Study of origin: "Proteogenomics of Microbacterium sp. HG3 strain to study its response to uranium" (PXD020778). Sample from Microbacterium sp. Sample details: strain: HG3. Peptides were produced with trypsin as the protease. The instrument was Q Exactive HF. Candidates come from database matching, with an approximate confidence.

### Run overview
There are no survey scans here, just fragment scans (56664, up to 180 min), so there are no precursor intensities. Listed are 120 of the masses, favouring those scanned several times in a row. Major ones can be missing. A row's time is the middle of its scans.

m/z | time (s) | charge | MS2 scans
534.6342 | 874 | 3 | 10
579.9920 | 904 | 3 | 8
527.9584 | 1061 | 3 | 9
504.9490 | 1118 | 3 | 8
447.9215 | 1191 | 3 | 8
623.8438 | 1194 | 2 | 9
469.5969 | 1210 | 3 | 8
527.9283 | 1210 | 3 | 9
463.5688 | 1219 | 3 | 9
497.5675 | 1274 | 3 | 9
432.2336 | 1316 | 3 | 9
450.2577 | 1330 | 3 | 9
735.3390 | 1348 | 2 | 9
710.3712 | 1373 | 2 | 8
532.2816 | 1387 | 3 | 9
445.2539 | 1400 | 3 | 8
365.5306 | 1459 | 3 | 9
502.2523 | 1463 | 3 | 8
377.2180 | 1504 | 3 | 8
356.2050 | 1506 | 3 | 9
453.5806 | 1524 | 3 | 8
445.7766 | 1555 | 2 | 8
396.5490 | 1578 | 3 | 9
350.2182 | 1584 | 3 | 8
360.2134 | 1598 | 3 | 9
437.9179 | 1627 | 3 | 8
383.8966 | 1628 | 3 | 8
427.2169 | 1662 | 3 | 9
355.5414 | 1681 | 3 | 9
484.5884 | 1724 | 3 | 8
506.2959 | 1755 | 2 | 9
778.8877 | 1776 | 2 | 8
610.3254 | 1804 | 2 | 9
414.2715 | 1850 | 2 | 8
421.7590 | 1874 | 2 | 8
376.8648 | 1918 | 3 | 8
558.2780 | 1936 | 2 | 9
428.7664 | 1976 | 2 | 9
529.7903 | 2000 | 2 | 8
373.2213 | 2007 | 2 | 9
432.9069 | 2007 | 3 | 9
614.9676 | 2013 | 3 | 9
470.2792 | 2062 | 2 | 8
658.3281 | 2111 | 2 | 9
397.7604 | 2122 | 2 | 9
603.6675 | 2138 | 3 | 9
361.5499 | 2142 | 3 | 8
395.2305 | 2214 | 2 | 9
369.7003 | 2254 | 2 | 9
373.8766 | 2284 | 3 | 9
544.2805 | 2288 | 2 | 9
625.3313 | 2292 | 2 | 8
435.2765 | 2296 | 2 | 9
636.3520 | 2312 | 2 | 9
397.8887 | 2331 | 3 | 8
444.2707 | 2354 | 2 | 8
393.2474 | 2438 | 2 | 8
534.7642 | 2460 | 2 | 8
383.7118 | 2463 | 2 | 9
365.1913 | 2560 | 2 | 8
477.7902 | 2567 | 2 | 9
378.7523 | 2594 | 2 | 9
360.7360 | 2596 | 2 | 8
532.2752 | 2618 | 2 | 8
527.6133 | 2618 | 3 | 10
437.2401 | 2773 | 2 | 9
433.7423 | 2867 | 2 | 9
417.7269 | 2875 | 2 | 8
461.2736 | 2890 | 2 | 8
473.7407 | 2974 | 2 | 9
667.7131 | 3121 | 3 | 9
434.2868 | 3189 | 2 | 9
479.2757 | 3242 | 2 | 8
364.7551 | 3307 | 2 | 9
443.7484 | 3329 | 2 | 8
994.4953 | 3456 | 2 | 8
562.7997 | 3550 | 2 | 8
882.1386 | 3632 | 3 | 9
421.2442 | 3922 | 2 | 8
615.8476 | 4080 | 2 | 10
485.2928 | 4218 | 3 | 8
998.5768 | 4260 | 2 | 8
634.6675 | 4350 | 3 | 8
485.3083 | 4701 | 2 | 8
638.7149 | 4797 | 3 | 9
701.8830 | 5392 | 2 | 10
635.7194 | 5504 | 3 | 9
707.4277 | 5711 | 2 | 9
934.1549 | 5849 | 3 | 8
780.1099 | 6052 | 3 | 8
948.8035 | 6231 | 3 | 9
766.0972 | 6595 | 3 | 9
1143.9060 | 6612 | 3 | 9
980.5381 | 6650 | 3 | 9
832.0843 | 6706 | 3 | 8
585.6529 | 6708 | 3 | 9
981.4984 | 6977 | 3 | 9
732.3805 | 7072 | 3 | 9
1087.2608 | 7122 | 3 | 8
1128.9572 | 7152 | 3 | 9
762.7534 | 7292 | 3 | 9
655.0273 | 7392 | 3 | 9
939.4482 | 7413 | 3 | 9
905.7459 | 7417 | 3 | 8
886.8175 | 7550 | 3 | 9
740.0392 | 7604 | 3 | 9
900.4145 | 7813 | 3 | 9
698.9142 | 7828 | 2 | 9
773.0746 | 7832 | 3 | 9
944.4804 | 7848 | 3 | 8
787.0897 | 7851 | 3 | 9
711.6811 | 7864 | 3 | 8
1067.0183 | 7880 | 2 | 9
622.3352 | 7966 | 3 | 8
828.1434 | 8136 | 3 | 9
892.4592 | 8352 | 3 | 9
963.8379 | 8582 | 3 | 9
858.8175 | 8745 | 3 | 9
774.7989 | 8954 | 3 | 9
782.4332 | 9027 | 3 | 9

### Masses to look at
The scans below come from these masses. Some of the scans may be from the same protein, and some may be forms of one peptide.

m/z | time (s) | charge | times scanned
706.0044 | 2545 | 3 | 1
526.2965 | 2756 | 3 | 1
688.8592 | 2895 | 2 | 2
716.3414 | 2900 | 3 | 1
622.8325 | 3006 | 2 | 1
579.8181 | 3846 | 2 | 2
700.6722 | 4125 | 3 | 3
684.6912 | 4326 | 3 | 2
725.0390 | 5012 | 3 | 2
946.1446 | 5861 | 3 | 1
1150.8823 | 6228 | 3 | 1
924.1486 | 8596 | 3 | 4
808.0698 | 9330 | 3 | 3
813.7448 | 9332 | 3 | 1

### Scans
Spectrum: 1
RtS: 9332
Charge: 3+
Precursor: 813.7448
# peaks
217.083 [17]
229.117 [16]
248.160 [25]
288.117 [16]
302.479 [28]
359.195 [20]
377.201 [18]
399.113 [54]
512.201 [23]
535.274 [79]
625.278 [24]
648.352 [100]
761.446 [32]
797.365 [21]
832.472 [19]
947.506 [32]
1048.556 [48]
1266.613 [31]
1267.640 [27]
Leading candidate: EGDDLLATLEVSM(ox)TDAILGTETK at M+1 (90%)
Matched peaks: 217.083 [internal TD] | 229.117 [internal DL] | 248.160 [y_2] | 288.117 [internal TDA] | 359.195 [y_3-18] | 377.201 [y_3] | 399.113 [b_4-18] | 512.201 [b_5-18] | 535.274 [y_5] | 625.278 [b_6-18] | 648.352 [y_6] | 761.446 [y_7] | 797.365 [b_8-18] | 832.472 [y_8] | 947.506 [y_9] | 1048.556 [y_10]

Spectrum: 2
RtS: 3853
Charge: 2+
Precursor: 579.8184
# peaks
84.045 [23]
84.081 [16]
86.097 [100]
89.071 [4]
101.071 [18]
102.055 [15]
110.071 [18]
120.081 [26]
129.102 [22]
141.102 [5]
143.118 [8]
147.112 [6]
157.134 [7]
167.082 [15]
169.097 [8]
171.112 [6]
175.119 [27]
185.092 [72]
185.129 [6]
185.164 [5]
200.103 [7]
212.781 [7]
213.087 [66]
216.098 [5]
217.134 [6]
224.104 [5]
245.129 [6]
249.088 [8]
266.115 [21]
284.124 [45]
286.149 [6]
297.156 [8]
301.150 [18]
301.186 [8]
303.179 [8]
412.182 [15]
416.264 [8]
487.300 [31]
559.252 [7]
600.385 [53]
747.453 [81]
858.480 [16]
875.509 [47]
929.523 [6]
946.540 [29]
Leading candidate: DPAQFIALQR (99%)
Matched peaks: 84.045 [Imm-Q-17] | 86.097 [Imm-L/I] | 101.071 [Imm-Q] | 120.081 [Imm-F] | 141.102 [internal PA-28] | 157.134 [internal IA-28] | 169.097 [internal PA] | 175.119 [y_1] | 185.092 [a_2] | 185.129 [internal IA] | 200.103 [internal AQ] | 213.087 [b_2] | 266.115 [b_3-18] | 284.124 [b_3] | 286.149 [y_2-17] | 297.156 [internal PAQ] | 303.179 [y_2] | 412.182 [b_4] | 416.264 [y_3] | 487.300 [y_4] | 559.252 [b_5] | 600.385 [y_5] | 747.453 [y_6] | 858.480 [y_7-17] | 875.509 [y_7] | 929.523 [y_8-17] | 946.540 [y_8]

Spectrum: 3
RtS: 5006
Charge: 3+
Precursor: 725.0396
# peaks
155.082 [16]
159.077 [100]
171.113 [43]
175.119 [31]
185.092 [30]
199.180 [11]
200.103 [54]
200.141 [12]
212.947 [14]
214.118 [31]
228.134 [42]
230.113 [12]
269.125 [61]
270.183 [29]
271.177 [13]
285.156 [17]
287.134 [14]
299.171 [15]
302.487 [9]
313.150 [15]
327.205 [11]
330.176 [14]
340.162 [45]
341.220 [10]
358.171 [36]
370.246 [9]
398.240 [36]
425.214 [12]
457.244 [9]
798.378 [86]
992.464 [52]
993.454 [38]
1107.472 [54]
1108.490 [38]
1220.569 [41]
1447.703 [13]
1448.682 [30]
Leading candidate: SAAGAVVAVNLLDGHPFEYSR (99%)
Matched peaks: 159.077 [b_2] | 171.113 [internal AV] | 175.119 [y_1] | 200.103 [internal AAG] | 200.141 [internal NL-28] | 214.118 [internal VN] | 228.134 [internal NL] | 230.113 [b_3] | 269.125 [b_4-18] | 270.183 [internal AVV] | 285.156 [internal AVN] | 287.134 [b_4] | 299.171 [internal AGAV] | 327.205 [internal VNL] | 330.176 [a_5] | 340.162 [b_5-18] | 341.220 [internal NLL] | 358.171 [b_5] | 398.240 [internal AVNL] | 425.214 [y_3] | 457.244 [b_6] | 798.378 [y_6] | 992.464 [y_8] | 1107.472 [y_9] | 1220.569 [y_10] | 1447.703 [y_12]

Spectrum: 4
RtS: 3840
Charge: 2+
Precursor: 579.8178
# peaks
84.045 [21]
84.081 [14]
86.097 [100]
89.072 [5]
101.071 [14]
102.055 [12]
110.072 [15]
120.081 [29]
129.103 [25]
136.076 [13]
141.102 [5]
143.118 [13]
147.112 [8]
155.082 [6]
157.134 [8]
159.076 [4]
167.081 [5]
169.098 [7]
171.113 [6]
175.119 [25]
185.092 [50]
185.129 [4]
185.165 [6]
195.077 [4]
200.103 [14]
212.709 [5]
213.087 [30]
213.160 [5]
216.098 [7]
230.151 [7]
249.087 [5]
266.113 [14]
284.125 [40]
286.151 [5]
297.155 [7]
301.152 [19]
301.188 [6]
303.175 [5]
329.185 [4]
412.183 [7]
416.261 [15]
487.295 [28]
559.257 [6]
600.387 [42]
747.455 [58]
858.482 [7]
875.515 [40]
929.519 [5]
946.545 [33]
The same precursor as scan 2 and at about the same time. Recurring here: scan 2's y_1, y_2, y_3, y_4, y_5, y_6, y_7 and y_8.
Leading candidate: DPAQFIALQR (99%)
Matched peaks: 84.045 [Imm-Q-17] | 86.097 [Imm-L/I] | 101.071 [Imm-Q] | 120.081 [Imm-F] | 141.102 [internal PA-28] | 157.134 [internal IA-28] | 169.098 [internal PA] | 175.119 [y_1] | 185.092 [a_2] | 185.129 [internal IA] | 195.077 [b_2-18] | 200.103 [internal AQ] | 213.087 [b_2] | 266.113 [b_3-18] | 284.125 [b_3] | 286.151 [y_2-17] | 297.155 [internal PAQ] | 303.175 [y_2] | 412.183 [b_4] | 416.261 [y_3] | 487.295 [y_4] | 559.257 [b_5] | 600.387 [y_5] | 747.455 [y_6] | 858.482 [y_7-17] | 875.515 [y_7] | 929.519 [y_8-17] | 946.545 [y_8]

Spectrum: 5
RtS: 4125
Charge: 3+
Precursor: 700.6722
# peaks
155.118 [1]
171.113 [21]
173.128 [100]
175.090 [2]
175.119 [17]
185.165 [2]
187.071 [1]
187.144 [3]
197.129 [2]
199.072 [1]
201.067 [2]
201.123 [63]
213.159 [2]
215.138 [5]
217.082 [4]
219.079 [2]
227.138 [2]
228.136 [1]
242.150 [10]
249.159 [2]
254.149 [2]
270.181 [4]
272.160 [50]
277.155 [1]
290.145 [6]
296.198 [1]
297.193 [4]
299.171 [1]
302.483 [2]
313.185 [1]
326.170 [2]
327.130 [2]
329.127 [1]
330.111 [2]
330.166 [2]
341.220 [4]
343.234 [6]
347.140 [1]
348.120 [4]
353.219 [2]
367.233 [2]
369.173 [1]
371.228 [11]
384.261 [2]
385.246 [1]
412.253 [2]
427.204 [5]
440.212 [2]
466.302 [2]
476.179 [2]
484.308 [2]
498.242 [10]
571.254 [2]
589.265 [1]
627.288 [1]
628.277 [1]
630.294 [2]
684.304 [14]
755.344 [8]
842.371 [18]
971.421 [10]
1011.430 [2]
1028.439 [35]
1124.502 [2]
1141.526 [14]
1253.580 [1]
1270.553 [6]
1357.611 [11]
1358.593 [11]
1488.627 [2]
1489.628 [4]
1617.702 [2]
Leading candidate: TVAVLGAMSELGESAGEAHDR (99%)
Matched peaks: 171.113 [internal VA] | 173.128 [a_2] | 175.119 [y_1] | 185.165 [internal VL-28] | 187.071 [internal GE] | 199.072 [internal SE-18] | 201.067 [internal MS-18] | 201.123 [b_2] | 213.159 [internal VL] | 217.082 [internal SE] | 219.079 [internal MS] | 242.150 [internal LGA] | 254.149 [b_3-18] | 270.181 [internal VAV] | 272.160 [b_3] | 290.145 [y_2] | 330.111 [internal MSE-18] | 330.166 [internal SEL] | 341.220 [internal AVLG] | 343.234 [a_4] | 347.140 [internal GAMS] | 348.120 [internal MSE] | 353.219 [b_4-18] | 369.173 [y_7-18^2] | 371.228 [b_4] | 427.204 [y_3] | 466.302 [b_5-18] | 484.308 [b_5] | 498.242 [y_4] | 627.288 [y_5] | 684.304 [y_6] | 755.344 [y_7] | 842.371 [y_8] | 971.421 [y_9] | 1028.439 [y_10] | 1124.502 [y_11-17] | 1141.526 [y_11] | 1270.553 [y_12] | 1357.611 [y_13] | 1488.627 [y_14]

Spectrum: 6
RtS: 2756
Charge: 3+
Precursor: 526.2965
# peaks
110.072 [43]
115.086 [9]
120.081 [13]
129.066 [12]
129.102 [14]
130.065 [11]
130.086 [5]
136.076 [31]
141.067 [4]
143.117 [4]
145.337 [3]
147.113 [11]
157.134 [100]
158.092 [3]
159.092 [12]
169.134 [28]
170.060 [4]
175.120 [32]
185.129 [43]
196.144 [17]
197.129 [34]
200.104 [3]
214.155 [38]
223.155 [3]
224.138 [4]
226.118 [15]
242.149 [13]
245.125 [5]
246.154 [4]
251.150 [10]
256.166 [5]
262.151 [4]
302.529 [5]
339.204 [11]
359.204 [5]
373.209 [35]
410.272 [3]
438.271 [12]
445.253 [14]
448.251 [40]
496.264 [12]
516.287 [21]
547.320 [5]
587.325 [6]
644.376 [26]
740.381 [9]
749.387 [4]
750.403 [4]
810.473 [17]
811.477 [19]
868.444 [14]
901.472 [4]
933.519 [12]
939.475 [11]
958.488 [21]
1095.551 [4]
Leading candidate: ALAILHGAGEPVSVSR (99%)
Matched peaks: 110.072 [Imm-H] | 129.066 [internal GA] | 157.134 [a_2] | 158.092 [y_1-17] | 169.134 [internal PV-28] | 175.120 [y_1] | 185.129 [b_2] | 197.129 [internal PV] | 223.155 [internal LH-28] | 245.125 [y_2-17] | 251.150 [internal LH] | 256.166 [b_3] | 262.151 [y_2] | 373.209 [internal VSVS] | 448.251 [y_4] | 547.320 [y_5] | 644.376 [y_6] | 901.472 [y_9] | 933.519 [b_10] | 958.488 [y_10] | 1095.551 [y_11]

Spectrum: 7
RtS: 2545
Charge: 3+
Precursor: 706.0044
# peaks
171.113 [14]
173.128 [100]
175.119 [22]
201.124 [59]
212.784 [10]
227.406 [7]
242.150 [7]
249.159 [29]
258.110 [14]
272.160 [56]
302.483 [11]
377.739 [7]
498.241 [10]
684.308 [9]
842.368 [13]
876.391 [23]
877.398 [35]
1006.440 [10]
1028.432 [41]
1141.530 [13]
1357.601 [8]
Relative to scan 5, the neutral mass is about 16.00 Da heavier. Recurring here: that scan's b_3, y_1, y_4, y_6, y_8, y_10, y_11 and y_13.
Leading candidate: TVAVLGAM(ox)SELGESAGEAHDR (90%)
Matched peaks: 171.113 [internal VA] | 173.128 [a_2] | 175.119 [y_1] | 201.124 [b_2] | 242.150 [internal LGA] | 258.110 [internal AGE] | 272.160 [b_3] | 498.241 [y_4] | 684.308 [y_6] | 842.368 [y_8] | 1028.432 [y_10] | 1141.530 [y_11] | 1357.601 [y_13]

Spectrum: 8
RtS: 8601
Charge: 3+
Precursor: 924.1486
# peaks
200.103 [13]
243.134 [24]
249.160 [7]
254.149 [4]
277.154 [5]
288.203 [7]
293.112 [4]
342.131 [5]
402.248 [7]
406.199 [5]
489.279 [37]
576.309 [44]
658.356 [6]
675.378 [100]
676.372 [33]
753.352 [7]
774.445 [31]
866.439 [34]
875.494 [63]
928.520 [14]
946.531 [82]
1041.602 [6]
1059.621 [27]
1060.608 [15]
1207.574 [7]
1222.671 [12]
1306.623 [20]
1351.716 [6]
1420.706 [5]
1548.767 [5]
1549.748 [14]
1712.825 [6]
Leading candidate: AQSESLHIPDEVLEYIATVVSSNIR (99%)
Matched peaks: 200.103 [b_2] | 243.134 [internal LE] | 249.160 [internal YI-28] | 277.154 [internal YI] | 288.203 [y_2] | 293.112 [internal EY] | 342.131 [internal PDE] | 402.248 [y_3] | 406.199 [internal LEY] | 489.279 [y_4] | 576.309 [y_5] | 658.356 [y_6-17] | 675.378 [y_6] | 676.372 [y_12^2] | 753.352 [b_7] | 774.445 [y_7] | 866.439 [b_8] | 875.494 [y_8] | 928.520 [y_9-18] | 946.531 [y_9] | 1041.602 [y_10-18] | 1059.621 [y_10] | 1207.574 [b_11] | 1222.671 [y_11] | 1306.623 [b_12] | 1351.716 [y_12] | 1548.767 [b_14]

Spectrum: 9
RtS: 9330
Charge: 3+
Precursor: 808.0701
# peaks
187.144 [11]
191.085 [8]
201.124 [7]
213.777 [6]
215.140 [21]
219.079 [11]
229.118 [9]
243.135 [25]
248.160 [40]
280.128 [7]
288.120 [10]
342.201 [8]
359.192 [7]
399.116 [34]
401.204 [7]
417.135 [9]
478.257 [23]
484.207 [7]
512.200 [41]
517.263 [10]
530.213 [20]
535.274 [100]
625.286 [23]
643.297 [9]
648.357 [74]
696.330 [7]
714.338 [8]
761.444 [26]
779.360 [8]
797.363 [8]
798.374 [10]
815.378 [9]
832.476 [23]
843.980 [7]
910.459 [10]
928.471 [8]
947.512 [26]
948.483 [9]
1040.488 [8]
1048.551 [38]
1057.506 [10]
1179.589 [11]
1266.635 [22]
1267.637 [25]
Leading candidate: EGDDLLATLEVSMTDAILGTETK (99%)
Matched peaks: 187.144 [internal TL-28] | 191.085 [internal SM-28] | 201.124 [internal DL-28] | 215.140 [internal TL] | 219.079 [internal SM] | 229.118 [internal DL] | 243.135 [internal LE] | 248.160 [y_2] | 288.120 [internal TDA] | 359.192 [y_3-18] | 399.116 [b_4-18] | 401.204 [internal TDAI] | 478.257 [y_4] | 512.200 [b_5-18] | 517.263 [y_5-18] | 530.213 [b_5] | 535.274 [y_5] | 625.286 [b_6-18] | 643.297 [b_6] | 648.357 [y_6] | 696.330 [b_7-18] | 714.338 [b_7] | 761.444 [y_7] | 797.363 [b_8-18] | 815.378 [b_8] | 832.476 [y_8] | 910.459 [b_9-18] | 928.471 [b_9] | 947.512 [y_9] | 1048.551 [y_10] | 1057.506 [b_10] | 1179.589 [y_11] | 1266.635 [y_12] | 1267.637 [y_12 isotope]

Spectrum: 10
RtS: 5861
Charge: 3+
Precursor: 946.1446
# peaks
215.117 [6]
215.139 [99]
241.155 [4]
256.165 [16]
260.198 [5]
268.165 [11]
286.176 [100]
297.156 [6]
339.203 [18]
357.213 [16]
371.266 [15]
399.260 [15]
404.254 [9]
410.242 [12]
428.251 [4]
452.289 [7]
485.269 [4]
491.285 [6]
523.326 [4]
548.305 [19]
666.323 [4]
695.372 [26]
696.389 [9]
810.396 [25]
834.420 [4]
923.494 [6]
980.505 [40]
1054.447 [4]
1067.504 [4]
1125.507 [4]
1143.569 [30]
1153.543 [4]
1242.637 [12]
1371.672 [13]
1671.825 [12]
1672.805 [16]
Leading candidate: TIAIAAGFDPAHSNVEVYGLDFGSGSLK (99%)
Matched peaks: 215.139 [b_2] | 256.165 [internal AIA] | 260.198 [y_2] | 268.165 [b_3-18] | 286.176 [b_3] | 371.266 [a_4] | 399.260 [b_4] | 404.254 [y_4] | 452.289 [b_5-18] | 491.285 [y_5] | 523.326 [b_6-18] | 548.305 [y_6] | 695.372 [y_7] | 810.396 [y_8] | 980.505 [y_10] | 1143.569 [y_11] | 1242.637 [y_12] | 1371.672 [y_13] | 1671.825 [y_16]

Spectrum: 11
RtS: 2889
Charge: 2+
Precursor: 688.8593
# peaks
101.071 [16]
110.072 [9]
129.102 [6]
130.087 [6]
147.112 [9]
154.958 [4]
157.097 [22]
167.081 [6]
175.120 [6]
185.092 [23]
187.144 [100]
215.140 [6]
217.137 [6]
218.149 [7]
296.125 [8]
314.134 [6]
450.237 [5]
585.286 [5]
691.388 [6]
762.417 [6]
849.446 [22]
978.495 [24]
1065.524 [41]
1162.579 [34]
Leading candidate: TIPSESALQTMAK (99%)
Matched peaks: 101.071 [Imm-Q] | 129.102 [y_1-18] | 130.087 [y_1-17] | 147.112 [y_1] | 157.097 [internal PS-28] | 167.081 [internal PS-18] | 185.092 [internal PS] | 187.144 [a_2] | 215.140 [b_2] | 218.149 [y_2] | 296.125 [internal PSE-18] | 314.134 [internal PSE] | 450.237 [y_4] | 585.286 [internal PSESAL] | 691.388 [y_6] | 762.417 [y_7] | 849.446 [y_8] | 978.495 [y_9] | 1065.524 [y_10] | 1162.579 [y_11]

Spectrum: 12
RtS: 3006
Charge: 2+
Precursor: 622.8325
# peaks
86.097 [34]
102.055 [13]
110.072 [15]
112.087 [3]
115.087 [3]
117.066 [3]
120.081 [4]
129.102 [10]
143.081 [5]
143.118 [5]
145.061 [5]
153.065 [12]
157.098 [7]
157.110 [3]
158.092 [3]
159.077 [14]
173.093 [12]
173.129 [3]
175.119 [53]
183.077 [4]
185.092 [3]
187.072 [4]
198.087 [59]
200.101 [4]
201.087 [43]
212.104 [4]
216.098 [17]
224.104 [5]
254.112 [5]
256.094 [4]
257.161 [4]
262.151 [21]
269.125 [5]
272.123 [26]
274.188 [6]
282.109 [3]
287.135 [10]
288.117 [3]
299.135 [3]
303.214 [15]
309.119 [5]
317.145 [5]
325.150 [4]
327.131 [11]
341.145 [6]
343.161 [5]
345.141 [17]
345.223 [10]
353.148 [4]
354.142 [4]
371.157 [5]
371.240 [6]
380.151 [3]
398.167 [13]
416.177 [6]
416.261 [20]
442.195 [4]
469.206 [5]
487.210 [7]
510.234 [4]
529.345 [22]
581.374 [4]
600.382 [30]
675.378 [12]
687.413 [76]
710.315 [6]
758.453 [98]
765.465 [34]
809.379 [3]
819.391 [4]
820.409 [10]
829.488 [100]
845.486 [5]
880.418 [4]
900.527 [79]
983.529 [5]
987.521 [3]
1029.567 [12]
Leading candidate: GSAEAAASALAAVR (99%)
Matched peaks: 86.097 [Imm-L/I] | 102.055 [Imm-E] | 112.087 [Imm-R-17] | 115.087 [internal AA-28] | 117.066 [a_2] | 143.081 [internal AA] | 145.061 [b_2] | 157.110 [y_1-18] | 158.092 [y_1-17] | 159.077 [internal SA] | 173.093 [internal AE-28] | 175.119 [y_1] | 183.077 [internal AE-18] | 198.087 [b_3-18] | 201.087 [internal AE] | 216.098 [b_3] | 254.112 [internal AEA-18] | 257.161 [y_2-17] | 272.123 [internal AEA] | 274.188 [y_2] | 288.117 [internal SAE] | 317.145 [a_4] | 327.131 [b_4-18] | 343.161 [internal AEAA] | 345.141 [b_4] | 345.223 [y_3] | 398.167 [b_5-18] | 416.177 [b_5] | 416.261 [y_4] | 469.206 [b_6-18] | 487.210 [b_6] | 529.345 [y_5] | 600.382 [y_6] | 687.413 [y_7] | 758.453 [y_8] | 829.488 [y_9] | 900.527 [y_10] | 1029.567 [y_11]

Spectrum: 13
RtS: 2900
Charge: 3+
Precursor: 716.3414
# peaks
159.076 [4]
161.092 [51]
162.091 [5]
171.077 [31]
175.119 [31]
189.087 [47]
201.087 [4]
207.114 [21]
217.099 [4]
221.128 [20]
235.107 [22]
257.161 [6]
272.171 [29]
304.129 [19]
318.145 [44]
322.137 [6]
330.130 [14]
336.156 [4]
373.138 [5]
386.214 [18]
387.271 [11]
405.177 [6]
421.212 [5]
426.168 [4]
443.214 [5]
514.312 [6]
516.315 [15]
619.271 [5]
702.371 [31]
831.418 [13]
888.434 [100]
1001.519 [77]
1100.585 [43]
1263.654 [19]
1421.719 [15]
Leading candidate: STFSSSEGTYVLGEGMKNPR (99%)
Matched peaks: 159.076 [internal GT] | 161.092 [a_2] | 171.077 [b_2-18] | 175.119 [y_1] | 189.087 [b_2] | 207.114 [internal FS-28] | 217.099 [internal FS-18] | 235.107 [internal FS] | 272.171 [y_2] | 304.129 [internal FSS-18] | 318.145 [b_3-18] | 322.137 [internal FSS] | 336.156 [b_3] | 386.214 [y_3] | 405.177 [b_4-18] | 514.312 [y_4] | 702.371 [y_6] | 831.418 [y_7] | 888.434 [y_8] | 1001.519 [y_9] | 1100.585 [y_10] | 1263.654 [y_11] | 1421.719 [y_13]

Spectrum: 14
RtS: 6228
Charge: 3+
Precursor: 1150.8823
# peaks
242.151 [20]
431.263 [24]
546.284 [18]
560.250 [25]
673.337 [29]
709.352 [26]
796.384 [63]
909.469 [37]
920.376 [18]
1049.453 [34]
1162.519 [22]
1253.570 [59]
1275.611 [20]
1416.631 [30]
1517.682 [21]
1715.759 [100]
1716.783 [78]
Leading candidate: INMSNLC(cam)SEILQVNTP(ox)TTYNDDLSYDNIGK at M+2 (85%)
Matched peaks: 242.151 [internal LQ] | 431.263 [y_4] | 546.284 [y_5] | 560.250 [b_5] | 673.337 [b_6] | 709.352 [y_6] | 796.384 [y_7] | 909.469 [y_8] | 1049.453 [b_9] | 1162.519 [b_10] | 1253.570 [y_11] | 1275.611 [b_11] | 1416.631 [y_12] | 1517.682 [y_13]

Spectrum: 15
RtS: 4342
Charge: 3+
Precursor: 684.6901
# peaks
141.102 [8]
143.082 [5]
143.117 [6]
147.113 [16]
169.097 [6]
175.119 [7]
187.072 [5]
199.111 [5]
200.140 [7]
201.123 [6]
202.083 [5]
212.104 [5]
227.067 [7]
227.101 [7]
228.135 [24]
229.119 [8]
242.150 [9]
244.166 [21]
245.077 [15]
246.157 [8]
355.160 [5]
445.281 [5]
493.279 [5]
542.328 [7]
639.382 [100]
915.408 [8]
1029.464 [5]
Leading candidate: AGVVESGEADLASNIPPNLAK (90%)
Matched peaks: 147.113 [y_1] | 187.072 [internal GE] | 200.140 [a_3] | 201.123 [y_2-17] | 202.083 [internal SN] | 212.104 [internal PN] | 228.135 [b_3] | 229.119 [internal VE] | 445.281 [y_4] | 493.279 [internal PPNLA] | 542.328 [y_5] | 639.382 [y_6] | 915.408 [b_10]

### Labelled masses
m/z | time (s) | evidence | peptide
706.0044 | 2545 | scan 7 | TVAVLGAM(ox)SELGESAGEAHDR
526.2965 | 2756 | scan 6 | ALAILHGAGEPVSVSR
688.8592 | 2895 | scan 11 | TIPSESALQTMAK
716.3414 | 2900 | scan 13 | STFSSSEGTYVLGEGMKNPR
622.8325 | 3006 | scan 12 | GSAEAAASALAAVR
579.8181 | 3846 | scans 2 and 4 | DPAQFIALQR
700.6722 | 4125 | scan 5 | TVAVLGAMSELGESAGEAHDR
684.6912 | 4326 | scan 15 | AGVVESGEADLASNIPPNLAK
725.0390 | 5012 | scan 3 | SAAGAVVAVNLLDGHPFEYSR
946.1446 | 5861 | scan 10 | TIAIAAGFDPAHSNVEVYGLDFGSGSLK
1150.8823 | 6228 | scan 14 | INMSNLC(cam)SEILQVNTP(ox)TTYNDDLSYDNIGK at M+2
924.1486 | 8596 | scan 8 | AQSESLHIPDEVLEYIATVVSSNIR
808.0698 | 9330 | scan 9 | EGDDLLATLEVSMTDAILGTETK
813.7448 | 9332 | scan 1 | EGDDLLATLEVSM(ox)TDAILGTETK at M+1